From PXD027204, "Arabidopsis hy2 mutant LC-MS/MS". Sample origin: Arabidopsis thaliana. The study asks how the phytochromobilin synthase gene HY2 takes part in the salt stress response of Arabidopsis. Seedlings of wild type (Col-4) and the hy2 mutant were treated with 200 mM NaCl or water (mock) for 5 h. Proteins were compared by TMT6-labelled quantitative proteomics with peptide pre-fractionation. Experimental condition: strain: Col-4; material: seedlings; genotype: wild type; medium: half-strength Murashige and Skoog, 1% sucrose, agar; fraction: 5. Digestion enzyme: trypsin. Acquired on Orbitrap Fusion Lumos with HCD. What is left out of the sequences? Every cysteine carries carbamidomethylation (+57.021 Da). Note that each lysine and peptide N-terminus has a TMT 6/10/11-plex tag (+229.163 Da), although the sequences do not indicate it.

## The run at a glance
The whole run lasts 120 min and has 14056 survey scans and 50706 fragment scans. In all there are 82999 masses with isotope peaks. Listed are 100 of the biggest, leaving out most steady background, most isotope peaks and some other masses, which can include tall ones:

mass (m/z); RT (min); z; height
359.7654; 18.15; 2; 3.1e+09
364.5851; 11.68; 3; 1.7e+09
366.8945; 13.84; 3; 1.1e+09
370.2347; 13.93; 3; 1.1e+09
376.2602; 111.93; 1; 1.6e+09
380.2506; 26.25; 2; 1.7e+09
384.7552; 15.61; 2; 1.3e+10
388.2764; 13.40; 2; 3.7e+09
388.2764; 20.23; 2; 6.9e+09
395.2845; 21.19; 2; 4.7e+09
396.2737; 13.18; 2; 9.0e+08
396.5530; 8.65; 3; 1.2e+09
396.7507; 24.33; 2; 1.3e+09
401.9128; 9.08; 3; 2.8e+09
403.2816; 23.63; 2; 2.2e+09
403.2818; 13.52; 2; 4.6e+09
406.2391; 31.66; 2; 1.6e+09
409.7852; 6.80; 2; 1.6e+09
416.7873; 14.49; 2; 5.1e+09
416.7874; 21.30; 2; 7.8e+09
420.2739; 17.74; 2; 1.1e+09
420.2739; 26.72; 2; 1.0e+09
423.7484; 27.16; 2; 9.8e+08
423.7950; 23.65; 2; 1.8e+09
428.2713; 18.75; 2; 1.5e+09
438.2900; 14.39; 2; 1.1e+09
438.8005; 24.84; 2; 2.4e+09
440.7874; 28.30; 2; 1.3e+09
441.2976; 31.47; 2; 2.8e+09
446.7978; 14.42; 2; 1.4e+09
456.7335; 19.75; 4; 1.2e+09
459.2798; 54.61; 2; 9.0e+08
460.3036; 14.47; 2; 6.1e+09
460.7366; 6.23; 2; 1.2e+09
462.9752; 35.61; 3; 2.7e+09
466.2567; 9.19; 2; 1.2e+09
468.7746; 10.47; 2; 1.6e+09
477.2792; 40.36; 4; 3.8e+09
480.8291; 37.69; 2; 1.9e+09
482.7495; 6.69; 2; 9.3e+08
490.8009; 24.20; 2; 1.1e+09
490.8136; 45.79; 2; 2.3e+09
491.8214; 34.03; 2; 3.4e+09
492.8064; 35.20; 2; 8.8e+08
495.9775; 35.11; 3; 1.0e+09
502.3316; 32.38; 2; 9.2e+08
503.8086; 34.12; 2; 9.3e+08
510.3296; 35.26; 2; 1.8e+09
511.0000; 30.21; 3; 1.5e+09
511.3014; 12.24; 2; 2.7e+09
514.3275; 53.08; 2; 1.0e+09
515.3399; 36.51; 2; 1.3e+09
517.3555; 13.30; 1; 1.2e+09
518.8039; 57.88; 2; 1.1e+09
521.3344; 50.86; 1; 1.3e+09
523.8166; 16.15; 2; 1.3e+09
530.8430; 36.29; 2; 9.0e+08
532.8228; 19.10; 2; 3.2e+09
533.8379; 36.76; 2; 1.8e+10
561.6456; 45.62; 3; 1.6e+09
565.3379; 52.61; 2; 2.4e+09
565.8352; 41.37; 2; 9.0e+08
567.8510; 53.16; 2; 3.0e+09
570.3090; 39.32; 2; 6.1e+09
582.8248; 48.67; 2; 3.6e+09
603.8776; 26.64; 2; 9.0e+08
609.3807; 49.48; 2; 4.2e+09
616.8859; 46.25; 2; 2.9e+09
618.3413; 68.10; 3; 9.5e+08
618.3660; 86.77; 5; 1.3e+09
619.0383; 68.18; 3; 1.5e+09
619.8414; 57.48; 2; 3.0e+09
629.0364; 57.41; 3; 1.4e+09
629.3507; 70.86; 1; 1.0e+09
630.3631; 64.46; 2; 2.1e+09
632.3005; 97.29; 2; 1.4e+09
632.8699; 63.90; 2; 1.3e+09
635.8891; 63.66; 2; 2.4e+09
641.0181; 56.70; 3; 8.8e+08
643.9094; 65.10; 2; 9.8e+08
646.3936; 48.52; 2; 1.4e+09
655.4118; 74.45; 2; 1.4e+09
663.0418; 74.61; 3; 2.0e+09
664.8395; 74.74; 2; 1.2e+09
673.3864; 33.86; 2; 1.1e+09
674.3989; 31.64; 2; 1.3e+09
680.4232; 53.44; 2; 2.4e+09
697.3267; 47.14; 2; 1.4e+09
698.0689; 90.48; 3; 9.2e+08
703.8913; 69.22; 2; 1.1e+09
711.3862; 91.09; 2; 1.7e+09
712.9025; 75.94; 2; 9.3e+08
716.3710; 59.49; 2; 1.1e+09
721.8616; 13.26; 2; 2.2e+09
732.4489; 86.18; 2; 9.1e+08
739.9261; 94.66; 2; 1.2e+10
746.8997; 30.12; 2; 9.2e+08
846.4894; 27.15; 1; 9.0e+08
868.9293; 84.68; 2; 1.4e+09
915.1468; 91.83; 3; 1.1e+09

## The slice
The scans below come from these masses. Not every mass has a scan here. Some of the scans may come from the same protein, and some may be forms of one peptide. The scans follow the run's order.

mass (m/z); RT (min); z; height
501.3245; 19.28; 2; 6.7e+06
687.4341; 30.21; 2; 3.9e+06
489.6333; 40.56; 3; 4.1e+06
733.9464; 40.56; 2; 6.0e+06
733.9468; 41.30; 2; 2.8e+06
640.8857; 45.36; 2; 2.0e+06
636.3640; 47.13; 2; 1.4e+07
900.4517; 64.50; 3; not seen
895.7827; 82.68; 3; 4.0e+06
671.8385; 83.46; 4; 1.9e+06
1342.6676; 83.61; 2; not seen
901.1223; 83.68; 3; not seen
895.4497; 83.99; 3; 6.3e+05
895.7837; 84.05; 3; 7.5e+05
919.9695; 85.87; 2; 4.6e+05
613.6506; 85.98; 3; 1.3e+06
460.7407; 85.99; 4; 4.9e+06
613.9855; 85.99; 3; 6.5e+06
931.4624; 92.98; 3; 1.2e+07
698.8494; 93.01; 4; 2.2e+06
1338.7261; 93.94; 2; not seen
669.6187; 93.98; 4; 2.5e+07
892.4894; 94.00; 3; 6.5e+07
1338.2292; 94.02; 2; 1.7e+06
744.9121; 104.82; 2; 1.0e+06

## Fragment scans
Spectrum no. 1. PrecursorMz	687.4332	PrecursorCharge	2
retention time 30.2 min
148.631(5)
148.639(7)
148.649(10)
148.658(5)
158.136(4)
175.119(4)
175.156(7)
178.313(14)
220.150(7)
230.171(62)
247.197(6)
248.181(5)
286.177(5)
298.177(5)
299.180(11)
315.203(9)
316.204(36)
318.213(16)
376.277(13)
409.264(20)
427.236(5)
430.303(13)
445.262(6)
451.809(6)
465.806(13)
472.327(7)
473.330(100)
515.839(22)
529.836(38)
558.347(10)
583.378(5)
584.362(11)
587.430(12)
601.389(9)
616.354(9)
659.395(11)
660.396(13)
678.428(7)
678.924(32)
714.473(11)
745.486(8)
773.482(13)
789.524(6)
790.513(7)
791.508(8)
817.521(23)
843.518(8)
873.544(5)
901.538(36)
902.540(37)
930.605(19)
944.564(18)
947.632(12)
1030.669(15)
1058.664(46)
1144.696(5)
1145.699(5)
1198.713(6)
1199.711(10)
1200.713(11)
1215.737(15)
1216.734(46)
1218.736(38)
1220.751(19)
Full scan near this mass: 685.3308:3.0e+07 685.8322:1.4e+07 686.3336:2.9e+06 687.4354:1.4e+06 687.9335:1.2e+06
Assignments: no ion series assigned
Sequences that fit: not identified

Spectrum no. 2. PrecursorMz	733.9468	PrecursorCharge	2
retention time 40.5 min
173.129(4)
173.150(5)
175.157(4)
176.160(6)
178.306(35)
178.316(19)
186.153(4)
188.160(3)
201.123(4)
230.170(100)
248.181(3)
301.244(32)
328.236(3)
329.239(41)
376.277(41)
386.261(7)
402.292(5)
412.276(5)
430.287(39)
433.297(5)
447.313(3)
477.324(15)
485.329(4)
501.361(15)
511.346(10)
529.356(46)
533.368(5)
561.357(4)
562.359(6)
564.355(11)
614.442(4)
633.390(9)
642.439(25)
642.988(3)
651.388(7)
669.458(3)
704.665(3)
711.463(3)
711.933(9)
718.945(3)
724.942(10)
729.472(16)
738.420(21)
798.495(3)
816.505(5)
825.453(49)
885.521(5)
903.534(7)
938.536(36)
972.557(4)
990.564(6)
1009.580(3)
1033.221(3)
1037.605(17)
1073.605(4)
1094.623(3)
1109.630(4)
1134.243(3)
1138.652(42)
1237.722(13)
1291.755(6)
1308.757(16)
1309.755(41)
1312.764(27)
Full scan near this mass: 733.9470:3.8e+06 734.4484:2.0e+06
Assignments:
376.277 → y1
477.324 → y2
564.355 → y3
651.388 → y4
738.420 → y5
825.453 → y6
938.536 → y7
1037.605 → y8
1138.652 → y9
329.239 → b1
430.287 → b2
529.356 → b3
642.439 → b4
729.472 → b5
816.505 → b6
903.534 → b7
990.564 → b8
412.276 → b2-18
511.346 → b3-18
711.463 → b5-18
798.495 → b6-18
885.521 → b7-18
972.557 → b8-18
1073.605 → b9-18
301.244 → a1
402.292 → a2
501.361 → a3
614.442 → a4
724.942 → prec-18^2
173.129 → int(TV-28)
201.123 → int(TV)
230.170 → intact tag
Sequences that fit:
* VTVISSSSTK 0.99

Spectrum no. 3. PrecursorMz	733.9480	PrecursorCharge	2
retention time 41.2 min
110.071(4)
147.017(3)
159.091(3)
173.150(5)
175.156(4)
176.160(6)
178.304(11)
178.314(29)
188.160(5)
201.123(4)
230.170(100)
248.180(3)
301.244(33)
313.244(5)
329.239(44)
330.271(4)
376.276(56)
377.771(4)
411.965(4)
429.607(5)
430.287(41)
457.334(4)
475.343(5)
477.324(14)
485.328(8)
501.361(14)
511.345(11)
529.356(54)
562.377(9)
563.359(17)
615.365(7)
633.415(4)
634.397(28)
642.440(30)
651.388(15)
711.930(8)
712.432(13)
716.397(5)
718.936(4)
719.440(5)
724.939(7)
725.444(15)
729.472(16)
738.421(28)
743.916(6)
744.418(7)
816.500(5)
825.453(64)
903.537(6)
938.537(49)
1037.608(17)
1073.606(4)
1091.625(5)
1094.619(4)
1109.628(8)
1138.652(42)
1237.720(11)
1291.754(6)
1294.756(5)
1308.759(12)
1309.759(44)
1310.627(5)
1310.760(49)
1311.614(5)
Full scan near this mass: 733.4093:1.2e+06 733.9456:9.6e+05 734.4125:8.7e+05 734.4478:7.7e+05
Same precursor as scan 2. Recurring here: that scan's y1, y2, y4, y5, y6, y7, y8 and y9.
Assignments:
376.276 → y1
477.324 → y2
651.388 → y4
738.421 → y5
825.453 → y6
938.537 → y7
1037.608 → y8
1138.652 → y9
329.239 → b1
430.287 → b2
529.356 → b3
642.440 → b4
729.472 → b5
816.500 → b6
903.537 → b7
1091.625 → b9
511.345 → b3-18
1073.606 → b9-18
301.244 → a1
501.361 → a3
724.939 → prec-18^2
201.123 → int(TV)
230.170 → intact tag
Sequences that fit:
* VTVISSSSTK 0.99

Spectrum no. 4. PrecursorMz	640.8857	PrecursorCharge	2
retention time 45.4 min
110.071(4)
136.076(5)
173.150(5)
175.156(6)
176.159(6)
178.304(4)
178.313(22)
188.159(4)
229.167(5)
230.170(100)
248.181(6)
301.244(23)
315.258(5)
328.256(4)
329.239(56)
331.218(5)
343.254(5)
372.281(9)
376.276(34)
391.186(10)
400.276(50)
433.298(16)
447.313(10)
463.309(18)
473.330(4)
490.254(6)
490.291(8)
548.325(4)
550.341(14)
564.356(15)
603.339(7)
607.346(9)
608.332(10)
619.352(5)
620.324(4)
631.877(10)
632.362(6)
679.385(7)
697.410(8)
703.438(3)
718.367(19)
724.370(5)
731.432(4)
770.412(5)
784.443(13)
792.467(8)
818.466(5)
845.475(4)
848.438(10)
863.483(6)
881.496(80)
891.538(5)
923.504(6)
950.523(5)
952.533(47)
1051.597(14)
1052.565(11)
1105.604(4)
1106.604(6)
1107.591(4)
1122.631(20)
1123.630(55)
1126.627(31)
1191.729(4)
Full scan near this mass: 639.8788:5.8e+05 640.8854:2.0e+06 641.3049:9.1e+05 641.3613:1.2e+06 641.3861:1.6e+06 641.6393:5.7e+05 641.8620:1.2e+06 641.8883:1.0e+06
Assignments:
376.276 → y1
463.309 → y2
550.341 → y3
697.410 → y4
784.443 → y5
881.496 → y6
952.533 → y7
329.239 → b1
400.276 → b2
731.432 → b5
818.466 → b6
863.483 → y6-18
301.244 → a1
372.281 → a2
703.438 → a5
631.877 → prec-18^2
230.170 → intact tag
Sequences that fit:
* VAPSFSSK 0.99

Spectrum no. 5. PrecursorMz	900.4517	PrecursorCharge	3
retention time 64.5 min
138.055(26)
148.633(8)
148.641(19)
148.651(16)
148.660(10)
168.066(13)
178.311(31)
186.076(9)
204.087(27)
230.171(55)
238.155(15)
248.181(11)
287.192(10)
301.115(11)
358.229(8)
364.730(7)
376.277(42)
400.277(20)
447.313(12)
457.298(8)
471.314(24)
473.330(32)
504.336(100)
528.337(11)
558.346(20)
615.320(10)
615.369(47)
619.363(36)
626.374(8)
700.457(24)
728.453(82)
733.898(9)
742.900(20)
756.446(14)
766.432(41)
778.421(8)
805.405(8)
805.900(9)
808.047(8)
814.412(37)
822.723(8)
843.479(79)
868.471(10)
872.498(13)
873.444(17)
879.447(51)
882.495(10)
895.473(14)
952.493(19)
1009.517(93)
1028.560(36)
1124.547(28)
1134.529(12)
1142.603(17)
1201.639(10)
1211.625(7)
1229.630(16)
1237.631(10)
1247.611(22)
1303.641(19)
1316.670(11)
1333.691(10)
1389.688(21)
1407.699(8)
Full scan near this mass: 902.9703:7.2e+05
Assignments:
376.277 → y1
447.313 → y2
504.336 → y3
619.363 → y4
766.432 → y5
895.473 → y6
952.493 → y7
1009.517 → y8
1124.547 → y9
1237.631 → y10
287.192 → b1
400.277 → b2
471.314 → b3
558.346 → b4
615.369 → b5
728.453 → b6
1407.699 → y12-64
882.495 → b8-17
1211.625 → b11-17
700.457 → a6
230.171 → intact tag
Sequences that fit:
* GLASGLNGQNSSM(+15.99)IDGGEFDGAK 0.99

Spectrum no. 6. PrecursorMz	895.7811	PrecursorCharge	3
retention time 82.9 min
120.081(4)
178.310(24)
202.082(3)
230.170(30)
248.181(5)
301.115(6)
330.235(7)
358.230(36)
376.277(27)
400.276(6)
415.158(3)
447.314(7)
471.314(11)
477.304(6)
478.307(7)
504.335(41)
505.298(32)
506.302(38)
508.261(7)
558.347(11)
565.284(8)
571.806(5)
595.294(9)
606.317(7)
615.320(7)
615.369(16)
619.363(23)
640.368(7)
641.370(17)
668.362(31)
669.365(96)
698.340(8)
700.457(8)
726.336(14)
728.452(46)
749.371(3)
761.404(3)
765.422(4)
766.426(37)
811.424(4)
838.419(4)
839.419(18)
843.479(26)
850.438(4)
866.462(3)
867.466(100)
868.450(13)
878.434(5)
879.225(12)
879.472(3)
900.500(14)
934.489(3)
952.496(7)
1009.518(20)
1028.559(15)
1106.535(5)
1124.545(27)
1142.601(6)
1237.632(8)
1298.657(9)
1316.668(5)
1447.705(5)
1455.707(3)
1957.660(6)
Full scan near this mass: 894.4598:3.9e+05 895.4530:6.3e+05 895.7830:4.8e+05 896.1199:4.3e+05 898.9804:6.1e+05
Assignments:
376.277 → y1
447.314 → y2
504.335 → y3
619.363 → y4
766.426 → y5
952.496 → y7
1009.518 → y8
1124.545 → y9
1237.632 → y10
1455.707 → y12
400.276 → b2
471.314 → b3
558.347 → b4
615.369 → b5
728.452 → b6
843.479 → b7
900.500 → b8
1028.559 → b9
1142.601 → b10
1316.668 → b12
1447.705 → b13
934.489 → y7-18
1106.535 → y9-18
1298.657 → b12-18
700.457 → a6
301.115 → int(N(+0.98)GQ)
415.158 → int(N(+0.98)GQN)
120.081 → imm. F
230.170 → intact tag
Sequences that fit:
* GLASGLN(+0.98)GQNSSMIDGGEFDGAK as its M+1 isotope 0.90

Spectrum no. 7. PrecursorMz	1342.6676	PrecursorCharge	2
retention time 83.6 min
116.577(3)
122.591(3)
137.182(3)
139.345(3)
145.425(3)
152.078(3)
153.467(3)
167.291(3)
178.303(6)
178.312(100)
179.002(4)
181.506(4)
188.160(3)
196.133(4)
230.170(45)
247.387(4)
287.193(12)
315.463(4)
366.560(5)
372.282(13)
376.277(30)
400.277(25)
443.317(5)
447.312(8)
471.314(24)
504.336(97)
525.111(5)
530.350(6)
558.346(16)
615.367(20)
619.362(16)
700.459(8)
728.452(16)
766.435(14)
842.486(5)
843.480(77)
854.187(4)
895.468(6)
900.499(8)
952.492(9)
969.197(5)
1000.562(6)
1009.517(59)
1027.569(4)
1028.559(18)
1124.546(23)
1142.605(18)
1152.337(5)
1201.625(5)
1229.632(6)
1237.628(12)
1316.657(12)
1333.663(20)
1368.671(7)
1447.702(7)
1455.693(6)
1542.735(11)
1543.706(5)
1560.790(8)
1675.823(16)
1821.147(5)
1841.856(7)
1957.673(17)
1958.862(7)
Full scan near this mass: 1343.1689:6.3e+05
Compared with scan 5, the neutral mass is about 15.01 Da lighter. Shared peaks include scan 5's y3, y4, y5, y6, y7, y8, y9 and y10.
Assignments:
376.277 → y1
447.312 → y2
504.336 → y3
619.362 → y4
766.435 → y5
895.468 → y6
952.492 → y7
1009.517 → y8
1124.546 → y9
1237.628 → y10
1368.671 → y11
1455.693 → y12
1542.735 → y13
1841.856 → y16
287.193 → b1
400.277 → b2
471.314 → b3
558.346 → b4
615.367 → b5
728.452 → b6
843.480 → b7
900.499 → b8
1028.559 → b9
1142.605 → b10
1229.632 → b11
1316.657 → b12
1447.702 → b13
1560.790 → b14
1675.823 → b15
372.282 → a2
443.317 → a3
530.350 → a4
700.459 → a6
1000.562 → a9
1333.663 → prec-18^2
230.170 → intact tag
Sequences that fit:
* GLASGLN(+0.98)GQNSSMIDGGEFDGAK 0.99

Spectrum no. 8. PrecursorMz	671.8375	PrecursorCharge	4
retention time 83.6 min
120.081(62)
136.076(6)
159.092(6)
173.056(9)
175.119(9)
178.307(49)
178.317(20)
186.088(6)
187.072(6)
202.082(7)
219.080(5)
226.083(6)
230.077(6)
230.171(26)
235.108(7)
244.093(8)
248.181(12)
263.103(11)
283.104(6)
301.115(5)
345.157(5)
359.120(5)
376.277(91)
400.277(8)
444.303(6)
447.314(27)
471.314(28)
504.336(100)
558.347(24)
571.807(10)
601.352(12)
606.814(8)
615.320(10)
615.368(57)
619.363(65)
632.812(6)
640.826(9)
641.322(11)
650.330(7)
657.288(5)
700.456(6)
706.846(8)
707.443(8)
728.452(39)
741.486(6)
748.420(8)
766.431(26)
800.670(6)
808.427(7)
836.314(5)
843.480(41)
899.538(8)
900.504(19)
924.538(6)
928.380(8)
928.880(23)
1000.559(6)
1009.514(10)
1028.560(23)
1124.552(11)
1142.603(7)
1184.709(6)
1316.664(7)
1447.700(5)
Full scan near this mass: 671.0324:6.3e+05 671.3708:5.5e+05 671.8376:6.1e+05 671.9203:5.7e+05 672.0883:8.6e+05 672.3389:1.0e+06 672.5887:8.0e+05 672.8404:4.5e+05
Same neutral mass as scan 7, in a different charge state and at about the same time. Shared peaks include that scan's b13, y1, y2, y3, y4, y5, y8 and y9.
Assignments:
376.277 → y1
447.314 → y2
504.336 → y3
619.363 → y4
766.431 → y5
1009.514 → y8
1124.552 → y9
400.277 → b2
471.314 → b3
558.347 → b4
615.368 → b5
728.452 → b6
843.480 → b7
900.504 → b8
1028.560 → b9
1142.603 → b10
1316.664 → b12
1447.700 → b13
601.352 → y4-18
748.420 → y5-18
700.456 → a6
1000.559 → a9
173.056 → int(N(+0.98)G)
186.088 → int(GQ)
187.072 → int(GE)
202.082 → int(NS)
219.080 → int(SM)
226.083 → int(GGE-18)
230.077 → int(DGG)
235.108 → int(FD-28)
244.093 → int(GGE)
263.103 → int(FD)
301.115 → int(N(+0.98)GQ)
359.120 → int(DGGE)
120.081 → imm. F
230.171 → intact tag
Sequences that fit:
* GLASGLN(+0.98)GQNSSMIDGGEFDGAK 0.99

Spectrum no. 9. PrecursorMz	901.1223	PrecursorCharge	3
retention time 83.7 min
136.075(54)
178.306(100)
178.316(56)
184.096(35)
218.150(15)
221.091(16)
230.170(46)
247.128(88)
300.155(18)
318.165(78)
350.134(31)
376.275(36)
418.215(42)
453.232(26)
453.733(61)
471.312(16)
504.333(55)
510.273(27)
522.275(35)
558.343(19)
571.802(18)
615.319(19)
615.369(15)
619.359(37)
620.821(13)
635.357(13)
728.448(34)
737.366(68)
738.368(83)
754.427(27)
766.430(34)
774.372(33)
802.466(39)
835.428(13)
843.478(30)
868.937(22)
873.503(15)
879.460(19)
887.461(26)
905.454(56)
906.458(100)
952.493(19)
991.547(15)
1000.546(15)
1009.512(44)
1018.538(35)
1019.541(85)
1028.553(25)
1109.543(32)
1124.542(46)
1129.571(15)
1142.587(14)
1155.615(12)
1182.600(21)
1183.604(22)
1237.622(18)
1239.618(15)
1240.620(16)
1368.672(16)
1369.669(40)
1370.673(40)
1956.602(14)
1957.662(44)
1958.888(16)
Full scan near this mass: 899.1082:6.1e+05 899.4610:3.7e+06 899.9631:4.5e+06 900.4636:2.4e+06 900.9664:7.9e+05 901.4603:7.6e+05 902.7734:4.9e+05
Assignments:
376.275 → y1
504.333 → y3
619.359 → y4
766.430 → y5
952.493 → y7
1009.512 → y8
1124.542 → y9
1237.622 → y10
471.312 → b3
558.343 → b4
615.369 → b5
728.448 → b6
843.478 → b7
1028.553 → b9
1142.587 → b10
230.170 → intact tag
Sequences that fit:
* GLASGLN(+0.98)GQNSSM(+15.99)IDGGEFDGAK as its M+1 isotope 0.90

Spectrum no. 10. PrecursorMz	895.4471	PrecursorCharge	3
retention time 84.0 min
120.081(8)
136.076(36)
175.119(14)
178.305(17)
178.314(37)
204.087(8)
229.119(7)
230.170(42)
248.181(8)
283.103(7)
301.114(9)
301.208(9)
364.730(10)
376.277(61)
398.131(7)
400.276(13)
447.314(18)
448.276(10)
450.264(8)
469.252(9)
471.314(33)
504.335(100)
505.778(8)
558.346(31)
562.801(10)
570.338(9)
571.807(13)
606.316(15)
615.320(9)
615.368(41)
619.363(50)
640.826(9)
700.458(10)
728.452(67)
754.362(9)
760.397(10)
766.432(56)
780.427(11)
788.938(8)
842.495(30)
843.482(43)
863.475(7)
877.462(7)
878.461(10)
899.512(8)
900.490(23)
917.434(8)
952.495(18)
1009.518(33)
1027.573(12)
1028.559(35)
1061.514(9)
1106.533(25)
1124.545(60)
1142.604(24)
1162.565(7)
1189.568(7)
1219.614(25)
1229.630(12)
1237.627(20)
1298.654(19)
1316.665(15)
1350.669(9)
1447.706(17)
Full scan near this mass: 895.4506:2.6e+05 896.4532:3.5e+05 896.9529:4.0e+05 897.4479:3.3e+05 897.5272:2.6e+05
Same neutral mass as scan 7, at another charge and at about the same time. Shared peaks include scan 7's y2, y3, y4, y5, y7, y8, y9 and y10.
Assignments:
376.277 → y1
447.314 → y2
504.335 → y3
619.363 → y4
766.432 → y5
952.495 → y7
1009.518 → y8
1124.545 → y9
1237.627 → y10
400.276 → b2
471.314 → b3
558.346 → b4
615.368 → b5
728.452 → b6
843.482 → b7
1028.559 → b9
1142.604 → b10
1229.630 → b11
1316.665 → b12
1447.706 → b13
877.462 → y6-18
1106.533 → y9-18
1219.614 → y10-18
1350.669 → y11-18
1298.654 → b12-18
700.458 → a6
229.119 → int(LN(+0.98))
301.114 → int(N(+0.98)GQ)
120.081 → imm. F
230.170 → intact tag
Sequences that fit:
* GLASGLN(+0.98)GQNSSMIDGGEFDGAK 0.60
* GLASGLNGQN(+0.98)SSMIDGGEFDGAK 0.35

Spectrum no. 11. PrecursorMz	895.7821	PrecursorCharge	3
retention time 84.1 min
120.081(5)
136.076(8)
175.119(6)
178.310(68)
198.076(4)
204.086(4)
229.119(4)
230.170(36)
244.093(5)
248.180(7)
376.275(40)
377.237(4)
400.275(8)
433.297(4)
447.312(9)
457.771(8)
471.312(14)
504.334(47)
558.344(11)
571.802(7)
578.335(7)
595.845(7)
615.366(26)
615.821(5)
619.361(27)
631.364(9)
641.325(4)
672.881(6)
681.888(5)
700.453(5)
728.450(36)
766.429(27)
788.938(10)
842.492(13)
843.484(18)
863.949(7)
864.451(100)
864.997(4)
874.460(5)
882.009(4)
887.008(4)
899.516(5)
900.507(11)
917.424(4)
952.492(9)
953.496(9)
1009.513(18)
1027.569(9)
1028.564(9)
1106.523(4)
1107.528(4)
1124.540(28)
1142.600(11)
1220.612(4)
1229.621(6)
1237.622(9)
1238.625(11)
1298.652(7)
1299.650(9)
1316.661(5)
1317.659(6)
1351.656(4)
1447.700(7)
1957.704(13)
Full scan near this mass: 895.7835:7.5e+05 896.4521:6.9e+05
Assignments:
376.275 → y1
447.312 → y2
504.334 → y3
619.361 → y4
766.429 → y5
952.492 → y7
1009.513 → y8
1124.540 → y9
1237.622 → y10
400.275 → b2
471.312 → b3
558.344 → b4
615.366 → b5
728.450 → b6
842.492 → b7
899.516 → b8
1027.569 → b9
1142.600 → b10
1229.621 → b11
1316.661 → b12
1447.700 → b13
1106.523 → y9-18
1298.652 → b12-18
700.453 → a6
229.119 → int(ID)
244.093 → int(QN(+0.98))
120.081 → imm. F
230.170 → intact tag
953.496 → y7 13C
1028.564 → b9 13C
1107.528 → y9-18 13C
1238.625 → y10 13C
1299.650 → b12-18 13C
1317.659 → b12 13C
Sequences that fit:
* GLASGLNGQN(+0.98)SSMIDGGEFDGAK as its M+1 isotope 0.60
* GLASGLN(+0.98)GQNSSMIDGGEFDGAK as its M+1 isotope 0.20
* GLASGLNGQ(+0.98)NSSMIDGGEFDGAK as its M+1 isotope 0.05

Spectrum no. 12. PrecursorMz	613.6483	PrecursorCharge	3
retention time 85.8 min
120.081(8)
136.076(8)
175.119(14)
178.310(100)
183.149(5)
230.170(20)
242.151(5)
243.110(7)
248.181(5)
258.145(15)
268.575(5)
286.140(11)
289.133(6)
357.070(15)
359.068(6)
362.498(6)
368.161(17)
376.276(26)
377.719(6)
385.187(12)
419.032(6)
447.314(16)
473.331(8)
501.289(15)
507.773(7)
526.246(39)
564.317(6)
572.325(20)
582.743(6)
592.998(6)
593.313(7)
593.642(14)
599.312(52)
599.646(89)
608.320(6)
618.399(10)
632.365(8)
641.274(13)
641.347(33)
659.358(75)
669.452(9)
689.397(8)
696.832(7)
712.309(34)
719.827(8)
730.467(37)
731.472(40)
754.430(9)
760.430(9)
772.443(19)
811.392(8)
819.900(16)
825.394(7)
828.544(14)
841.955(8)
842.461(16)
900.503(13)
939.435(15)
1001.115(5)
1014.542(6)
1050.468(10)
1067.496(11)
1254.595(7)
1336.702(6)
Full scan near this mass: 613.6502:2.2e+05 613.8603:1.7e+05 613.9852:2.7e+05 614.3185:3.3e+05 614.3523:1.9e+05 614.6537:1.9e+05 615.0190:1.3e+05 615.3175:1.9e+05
Assignments:
175.119 → y1
526.246 → y4
641.274 → y5
712.309 → y6
825.394 → y7
939.435 → y8
1067.496 → y9
501.289 → b3
572.325 → b4
659.358 → b5
772.443 → b6
900.503 → b7
1014.542 → b8
289.133 → y2-17
1050.468 → y9-17
641.347 → b5-18
754.430 → b6-18
136.076 → imm. Y
230.170 → intact tag
Sequences that fit:
* AAEASIQNLADGYMR 0.99

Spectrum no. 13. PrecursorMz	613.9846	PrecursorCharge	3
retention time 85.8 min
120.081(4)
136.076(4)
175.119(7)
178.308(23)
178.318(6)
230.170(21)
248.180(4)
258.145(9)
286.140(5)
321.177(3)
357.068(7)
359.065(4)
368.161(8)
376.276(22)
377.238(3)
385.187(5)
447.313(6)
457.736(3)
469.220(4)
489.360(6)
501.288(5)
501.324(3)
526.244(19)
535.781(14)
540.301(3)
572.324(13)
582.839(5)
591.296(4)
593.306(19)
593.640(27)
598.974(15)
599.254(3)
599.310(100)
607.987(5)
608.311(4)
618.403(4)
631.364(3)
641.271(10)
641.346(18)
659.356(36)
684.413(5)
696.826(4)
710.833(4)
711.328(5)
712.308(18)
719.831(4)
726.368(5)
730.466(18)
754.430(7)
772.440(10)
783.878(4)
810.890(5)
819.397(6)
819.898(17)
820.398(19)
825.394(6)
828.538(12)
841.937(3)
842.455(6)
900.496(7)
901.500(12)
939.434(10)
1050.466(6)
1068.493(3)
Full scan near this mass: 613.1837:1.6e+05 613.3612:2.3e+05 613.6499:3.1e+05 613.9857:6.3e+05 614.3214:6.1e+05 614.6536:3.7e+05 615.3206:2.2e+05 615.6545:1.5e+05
Assignments:
175.119 → y1
469.220 → y3
526.244 → y4
641.271 → y5
712.308 → y6
825.394 → y7
939.434 → y8
501.288 → b3
572.324 → b4
659.356 → b5
772.440 → b6
900.496 → b7
1050.466 → y9-17
641.346 → b5-18
754.430 → b6-18
631.364 → a5
136.076 → imm. Y
230.170 → intact tag
901.500 → b7 13C
Sequences that fit:
* AAEASIQNLADGYMR as its M+1 isotope 0.99

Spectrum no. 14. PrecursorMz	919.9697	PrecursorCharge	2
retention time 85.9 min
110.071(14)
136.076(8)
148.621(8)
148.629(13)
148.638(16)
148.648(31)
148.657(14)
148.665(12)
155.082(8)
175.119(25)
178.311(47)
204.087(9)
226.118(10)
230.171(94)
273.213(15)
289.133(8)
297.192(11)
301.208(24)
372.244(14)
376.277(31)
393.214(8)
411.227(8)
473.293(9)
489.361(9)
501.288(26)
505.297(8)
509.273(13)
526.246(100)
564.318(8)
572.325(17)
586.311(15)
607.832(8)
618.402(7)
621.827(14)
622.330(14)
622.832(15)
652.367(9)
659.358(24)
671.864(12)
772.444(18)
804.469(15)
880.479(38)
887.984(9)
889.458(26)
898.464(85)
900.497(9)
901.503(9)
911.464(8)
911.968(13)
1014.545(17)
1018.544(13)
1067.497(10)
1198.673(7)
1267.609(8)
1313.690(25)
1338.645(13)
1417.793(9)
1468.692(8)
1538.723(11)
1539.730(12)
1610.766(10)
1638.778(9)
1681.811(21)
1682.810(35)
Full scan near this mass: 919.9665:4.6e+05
Same neutral mass as scan 12, at another charge and at about the same time. The peaks in common include that scan's b4, b5, b6, b7, b8, y1, y4 and y9.
Assignments:
175.119 → y1
526.246 → y4
1067.497 → y9
1267.609 → y11
1338.645 → y12
1538.723 → y14
301.208 → b1
372.244 → b2
501.288 → b3
572.325 → b4
659.358 → b5
772.444 → b6
900.497 → b7
1014.545 → b8
1198.673 → b10
1313.690 → b11
289.133 → y2-17
273.213 → a1
473.293 → a3
911.464 → prec-17^2
136.076 → imm. Y
230.171 → intact tag
901.503 → b7 13C
911.968 → prec-17^2 13C
1539.730 → y14 13C
Sequences that fit:
* AAEASIQNLADGYMR 0.99

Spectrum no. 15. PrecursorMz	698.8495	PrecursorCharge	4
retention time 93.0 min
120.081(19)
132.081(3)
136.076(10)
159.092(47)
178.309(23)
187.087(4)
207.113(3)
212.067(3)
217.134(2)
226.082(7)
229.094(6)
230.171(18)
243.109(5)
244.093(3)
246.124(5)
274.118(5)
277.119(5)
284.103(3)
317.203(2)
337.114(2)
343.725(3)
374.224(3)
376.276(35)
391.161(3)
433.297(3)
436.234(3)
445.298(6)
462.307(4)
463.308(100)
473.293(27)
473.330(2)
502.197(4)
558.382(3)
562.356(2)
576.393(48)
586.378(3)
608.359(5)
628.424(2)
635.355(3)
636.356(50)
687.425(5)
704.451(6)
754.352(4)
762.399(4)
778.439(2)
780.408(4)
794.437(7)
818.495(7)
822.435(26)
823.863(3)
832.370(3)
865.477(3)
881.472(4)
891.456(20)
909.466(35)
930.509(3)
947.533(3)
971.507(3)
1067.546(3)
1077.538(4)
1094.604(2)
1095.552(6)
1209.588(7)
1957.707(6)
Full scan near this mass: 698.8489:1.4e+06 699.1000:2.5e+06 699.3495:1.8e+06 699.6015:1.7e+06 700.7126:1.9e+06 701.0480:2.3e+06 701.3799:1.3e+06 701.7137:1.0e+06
Assignments:
376.276 → y1
463.308 → y2
576.393 → y3
704.451 → y4
818.495 → y5
947.533 → y6
1094.604 → y7
317.203 → b1
374.224 → b2
473.293 → b3
636.356 → b4
822.435 → b5
909.466 → b6
1095.552 → b7
1209.588 → b8
558.382 → y3-18
687.425 → y4-17
343.725 → y4-18^2
930.509 → y6-17
891.456 → b6-18
1077.538 → b7-18
445.298 → a3
608.359 → a4
794.437 → a5
881.472 → a6
1067.546 → a7
226.082 → int(EN-18)
229.094 → int(NN)
243.109 → int(NQ)
244.093 → int(EN)
246.124 → int(WS-28)
274.118 → int(WS)
277.119 → int(FE)
391.161 → int(FEN)
120.081 → imm. F
136.076 → imm. Y
159.092 → imm. W
230.171 → intact tag
Sequences that fit:
* SGVYWSWNNNSSSFENQLSK 0.99

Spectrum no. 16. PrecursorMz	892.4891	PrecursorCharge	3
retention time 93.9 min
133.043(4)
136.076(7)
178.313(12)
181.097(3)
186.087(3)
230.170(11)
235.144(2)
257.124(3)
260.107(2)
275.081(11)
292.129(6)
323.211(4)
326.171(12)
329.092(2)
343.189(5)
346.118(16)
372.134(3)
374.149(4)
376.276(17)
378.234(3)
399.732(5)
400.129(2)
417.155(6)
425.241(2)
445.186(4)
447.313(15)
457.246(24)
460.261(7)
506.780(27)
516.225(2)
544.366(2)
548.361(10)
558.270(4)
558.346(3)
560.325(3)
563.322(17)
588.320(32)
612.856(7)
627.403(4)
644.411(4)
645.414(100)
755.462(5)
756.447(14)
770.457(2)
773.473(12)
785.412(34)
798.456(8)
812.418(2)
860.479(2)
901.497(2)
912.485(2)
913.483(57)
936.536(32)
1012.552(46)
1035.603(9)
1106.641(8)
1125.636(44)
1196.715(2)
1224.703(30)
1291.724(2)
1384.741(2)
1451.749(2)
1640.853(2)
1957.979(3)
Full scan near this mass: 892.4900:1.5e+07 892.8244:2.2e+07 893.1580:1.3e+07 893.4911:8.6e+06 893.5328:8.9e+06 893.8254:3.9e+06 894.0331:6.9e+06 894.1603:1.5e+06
Assignments:
376.276 → y1
447.313 → y2
548.361 → y3
645.414 → y4
323.211 → y4^2
773.473 → y5
936.536 → y6
1035.603 → y7
1106.641 → y8
1291.724 → y10
1451.749 → y11
460.261 → b2
588.320 → b3
798.456 → b5
913.483 → b6
1012.552 → b7
1125.636 → b8
1224.703 → b9
1384.741 → b10
1640.853 → b13
627.403 → y4-18
755.462 → y5-18
756.447 → y5-17
378.234 → y5-18^2
560.325 → a3
770.457 → a5
1196.715 → a9
186.087 → int(NA)
257.124 → int(NAA)
260.107 → int(VC)
275.081 → int(CN)
292.129 → int(YQ)
326.171 → int(PLD)
346.118 → int(CNA)
374.149 → int(VCN)
417.155 → int(CNAA)
425.241 → int(PLDV)
445.186 → int(VCNA)
133.043 → imm. C(cam)
136.076 → imm. Y
230.170 → intact tag
Sequences that fit:
* TEQPLDVLVCNAAVYQPTAK 0.99

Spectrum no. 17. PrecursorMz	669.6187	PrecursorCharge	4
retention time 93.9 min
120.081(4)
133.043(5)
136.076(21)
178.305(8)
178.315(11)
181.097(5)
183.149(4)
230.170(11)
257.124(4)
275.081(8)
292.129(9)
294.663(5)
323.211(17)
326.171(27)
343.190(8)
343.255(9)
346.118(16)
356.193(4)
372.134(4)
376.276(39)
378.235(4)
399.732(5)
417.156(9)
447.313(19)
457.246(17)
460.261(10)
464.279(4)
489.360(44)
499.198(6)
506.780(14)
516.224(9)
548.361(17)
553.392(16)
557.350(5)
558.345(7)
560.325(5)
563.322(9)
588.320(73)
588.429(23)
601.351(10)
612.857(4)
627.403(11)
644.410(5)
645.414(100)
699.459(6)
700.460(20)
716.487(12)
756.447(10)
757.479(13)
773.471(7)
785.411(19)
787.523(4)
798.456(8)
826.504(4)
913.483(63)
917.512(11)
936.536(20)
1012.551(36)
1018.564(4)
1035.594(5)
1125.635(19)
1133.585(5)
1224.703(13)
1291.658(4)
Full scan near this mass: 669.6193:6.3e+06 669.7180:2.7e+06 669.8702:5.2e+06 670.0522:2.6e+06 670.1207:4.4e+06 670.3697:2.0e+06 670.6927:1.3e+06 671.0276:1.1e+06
The same neutral mass as scan 16, at another charge and at about the same time. The peaks in common include scan 16's b9, y1, y2, y3, y4, y4^2, y5 and y6.
Assignments:
376.276 → y1
447.313 → y2
548.361 → y3
645.414 → y4
323.211 → y4^2
773.471 → y5
936.536 → y6
460.261 → b2
588.320 → b3
798.456 → b5
913.483 → b6
1012.551 → b7
1125.635 → b8
1224.703 → b9
627.403 → y4-18
756.447 → y5-17
378.235 → y5-18^2
560.325 → a3
257.124 → int(NAA)
275.081 → int(CN)
292.129 → int(YQ)
326.171 → int(PLD)
346.118 → int(CNA)
356.193 → int(NAAV)
417.156 → int(CNAA)
133.043 → imm. C(cam)
136.076 → imm. Y
230.170 → intact tag
Sequences that fit:
* TEQPLDVLVCNAAVYQPTAK 0.99

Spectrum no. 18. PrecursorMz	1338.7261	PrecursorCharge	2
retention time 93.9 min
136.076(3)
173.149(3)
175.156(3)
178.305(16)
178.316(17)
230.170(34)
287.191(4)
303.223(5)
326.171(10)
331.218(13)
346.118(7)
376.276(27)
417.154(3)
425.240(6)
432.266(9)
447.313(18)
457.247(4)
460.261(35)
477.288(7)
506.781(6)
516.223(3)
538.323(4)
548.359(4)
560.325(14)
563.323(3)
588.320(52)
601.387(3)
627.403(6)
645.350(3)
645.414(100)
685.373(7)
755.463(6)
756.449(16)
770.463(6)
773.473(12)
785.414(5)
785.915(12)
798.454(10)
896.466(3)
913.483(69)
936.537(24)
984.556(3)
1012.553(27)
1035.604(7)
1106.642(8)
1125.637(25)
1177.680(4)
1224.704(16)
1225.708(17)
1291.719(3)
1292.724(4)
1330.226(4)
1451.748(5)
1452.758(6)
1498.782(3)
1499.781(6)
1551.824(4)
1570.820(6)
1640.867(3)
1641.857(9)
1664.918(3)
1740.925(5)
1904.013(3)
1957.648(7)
Relative to scan 17, the neutral mass is about 0.99 Da heavier. The peaks in common include that scan's b8, b9, y1, y2, y3, y4, y5 and y6.
Assignments:
376.276 → y1
447.313 → y2
548.359 → y3
645.414 → y4
773.473 → y5
936.537 → y6
1035.604 → y7
1106.642 → y8
1177.680 → y9
331.218 → b1
460.261 → b2
588.320 → b3
685.373 → b4
798.454 → b5
913.483 → b6
1012.553 → b7
1125.637 → b8
1224.704 → b9
627.403 → y4-18
755.463 → y5-18
756.449 → y5-17
896.466 → b6-17
303.223 → a1
432.266 → a2
560.325 → a3
770.463 → a5
984.556 → a7
326.171 → int(PLD)
425.240 → int(PLDV)
538.323 → int(PLDVL)
136.076 → imm. Y
230.170 → intact tag
1225.708 → b9 13C
Sequences that fit:
* TEQPLDVLVCN(+0.98)AAVYQPTAK 0.80
* TEQPLDVLVCNAAVYQPTAK as its M+1 isotope 0.15

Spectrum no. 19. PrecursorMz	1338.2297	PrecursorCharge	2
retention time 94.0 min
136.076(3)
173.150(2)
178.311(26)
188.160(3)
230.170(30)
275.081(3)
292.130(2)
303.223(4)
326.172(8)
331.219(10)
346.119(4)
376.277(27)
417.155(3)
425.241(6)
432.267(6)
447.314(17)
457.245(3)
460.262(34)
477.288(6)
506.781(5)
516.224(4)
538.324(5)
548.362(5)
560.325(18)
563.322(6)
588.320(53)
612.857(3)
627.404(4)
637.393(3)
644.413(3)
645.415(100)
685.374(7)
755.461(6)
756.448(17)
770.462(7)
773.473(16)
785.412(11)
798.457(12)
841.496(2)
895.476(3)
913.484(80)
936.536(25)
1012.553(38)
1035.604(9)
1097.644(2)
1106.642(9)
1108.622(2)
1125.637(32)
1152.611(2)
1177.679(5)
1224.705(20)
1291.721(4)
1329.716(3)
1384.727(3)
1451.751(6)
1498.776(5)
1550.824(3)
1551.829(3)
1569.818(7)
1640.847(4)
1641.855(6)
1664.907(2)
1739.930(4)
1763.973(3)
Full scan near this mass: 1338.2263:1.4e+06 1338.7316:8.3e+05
The same neutral mass as scan 16, at another charge and at about the same time. Shared peaks include scan 16's y3, y4, y5, y6, y7, y8, y10 and y11.
Assignments:
376.277 → y1
447.314 → y2
548.362 → y3
645.415 → y4
773.473 → y5
936.536 → y6
1035.604 → y7
1106.642 → y8
1177.679 → y9
1291.721 → y10
1451.751 → y11
1550.824 → y12
331.219 → b1
460.262 → b2
588.320 → b3
685.374 → b4
798.457 → b5
913.484 → b6
1012.553 → b7
1125.637 → b8
1224.705 → b9
1384.727 → b10
1498.776 → b11
1569.818 → b12
1640.847 → b13
1739.930 → b14
627.404 → y4-18
755.461 → y5-18
756.448 → y5-17
895.476 → b6-18
303.223 → a1
432.267 → a2
560.325 → a3
770.462 → a5
1097.644 → a8
1329.716 → prec-17^2
275.081 → int(CN)
292.130 → int(YQ)
326.172 → int(PLD)
346.119 → int(CNA)
417.155 → int(CNAA)
425.241 → int(PLDV)
538.324 → int(PLDVL)
637.393 → int(PLDVLV)
136.076 → imm. Y
230.170 → intact tag
1551.829 → y12 13C
1641.855 → b13 13C
Sequences that fit:
* TEQPLDVLVCNAAVYQPTAK 0.99

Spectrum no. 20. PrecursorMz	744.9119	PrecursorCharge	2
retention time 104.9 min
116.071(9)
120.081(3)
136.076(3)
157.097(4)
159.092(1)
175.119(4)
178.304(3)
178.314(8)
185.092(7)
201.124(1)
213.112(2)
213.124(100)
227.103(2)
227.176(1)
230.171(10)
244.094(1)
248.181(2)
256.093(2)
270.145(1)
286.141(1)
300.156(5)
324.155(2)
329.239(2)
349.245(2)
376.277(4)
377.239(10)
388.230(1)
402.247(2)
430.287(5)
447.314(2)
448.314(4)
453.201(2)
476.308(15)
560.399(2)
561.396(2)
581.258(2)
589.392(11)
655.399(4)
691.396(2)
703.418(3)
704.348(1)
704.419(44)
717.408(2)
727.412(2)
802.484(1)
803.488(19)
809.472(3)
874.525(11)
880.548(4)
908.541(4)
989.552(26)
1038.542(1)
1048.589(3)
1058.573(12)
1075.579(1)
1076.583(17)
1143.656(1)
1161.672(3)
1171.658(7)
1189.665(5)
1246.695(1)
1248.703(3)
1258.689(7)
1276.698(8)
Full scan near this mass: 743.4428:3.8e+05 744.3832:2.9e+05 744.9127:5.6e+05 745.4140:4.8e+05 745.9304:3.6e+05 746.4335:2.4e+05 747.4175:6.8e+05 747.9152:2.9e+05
Assignments:
116.071 → y1
213.124 → y2
300.156 → y3
377.239 → b1
476.308 → b2
589.392 → b3
704.419 → b4
803.488 → b5
874.525 → b6
989.552 → b7
1076.583 → b8
1189.665 → b9
1276.698 → b10
1058.573 → b8-18
1171.658 → b9-18
1258.689 → b10-18
349.245 → a1
448.314 → a2
561.396 → a3
1048.589 → a8
1161.672 → a9
1248.703 → a10
157.097 → int(SP-28)
185.092 → int(SP)
201.124 → int(SL)
286.141 → int(DVA)
120.081 → imm. F
230.171 → intact tag
Sequences that fit:
* FVIDVAN(+0.98)SLSPP 0.99

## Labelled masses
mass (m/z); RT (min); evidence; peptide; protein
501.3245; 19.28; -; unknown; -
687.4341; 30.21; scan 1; unknown; -
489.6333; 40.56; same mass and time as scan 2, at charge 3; VTVISSSSTK; CAD9
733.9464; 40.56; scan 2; VTVISSSSTK; CAD9
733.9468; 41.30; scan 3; VTVISSSSTK; CAD9
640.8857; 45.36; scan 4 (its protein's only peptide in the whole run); VAPSFSSK; Pseudouridine synthase I TruA alpha/beta domain-containing protein (A0A654EMB0) (rests on one peptide)
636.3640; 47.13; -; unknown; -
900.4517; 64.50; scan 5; GLASGLNGQNSSM(+15.99)IDGGEFDGAK; PORC
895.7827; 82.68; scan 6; GLASGLN(+0.98)GQNSSMIDGGEFDGAK as its M+1 isotope; PORC
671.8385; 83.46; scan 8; GLASGLN(+0.98)GQNSSMIDGGEFDGAK; PORC
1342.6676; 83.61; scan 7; GLASGLN(+0.98)GQNSSMIDGGEFDGAK; PORC
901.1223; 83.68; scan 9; GLASGLN(+0.98)GQNSSM(+15.99)IDGGEFDGAK as its M+1 isotope; PORC
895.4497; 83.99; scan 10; GLASGLN(+0.98)GQNSSMIDGGEFDGAK (site uncertain); PORC
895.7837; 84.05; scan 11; GLASGLNGQN(+0.98)SSMIDGGEFDGAK as its M+1 isotope (uncertain); PORC
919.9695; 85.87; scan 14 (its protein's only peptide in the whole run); AAEASIQNLADGYMR; CPL1 (rests on one peptide)
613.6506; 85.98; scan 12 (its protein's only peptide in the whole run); AAEASIQNLADGYMR; CPL1 (rests on one peptide)
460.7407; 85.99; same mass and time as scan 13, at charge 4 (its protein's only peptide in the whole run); AAEASIQNLADGYMR as its M+1 isotope; CPL1 (rests on one peptide)
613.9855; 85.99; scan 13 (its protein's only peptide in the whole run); AAEASIQNLADGYMR as its M+1 isotope; CPL1 (rests on one peptide)
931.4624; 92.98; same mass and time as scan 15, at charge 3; SGVYWSWNNNSSSFENQLSK; PORC
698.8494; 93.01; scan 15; SGVYWSWNNNSSSFENQLSK; PORC
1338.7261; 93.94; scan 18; TEQPLDVLVCN(+0.98)AAVYQPTAK (uncertain); PORC
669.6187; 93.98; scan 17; TEQPLDVLVCNAAVYQPTAK; PORC
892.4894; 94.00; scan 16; TEQPLDVLVCNAAVYQPTAK; PORC
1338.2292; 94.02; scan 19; TEQPLDVLVCNAAVYQPTAK; PORC
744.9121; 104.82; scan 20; FVIDVAN(+0.98)SLSPP; CAD9

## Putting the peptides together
- Scans 2, 3 and 20: 2 peptides of Probable cinnamyl alcohol dehydrogenase 9 (CAD9, P42734). These scans cover residues 210-219 and 349-360 of its 360 residues.
- Scans 5, 6, 7, 8, 9, 10, 11, 15, 16, 17, 18 and 19: 3 peptides of Protochlorophyllide reductase C, chloroplastic (PORC, O48741). These scans cover residues 164-183, 252-274 and 360-379 of its 401 residues.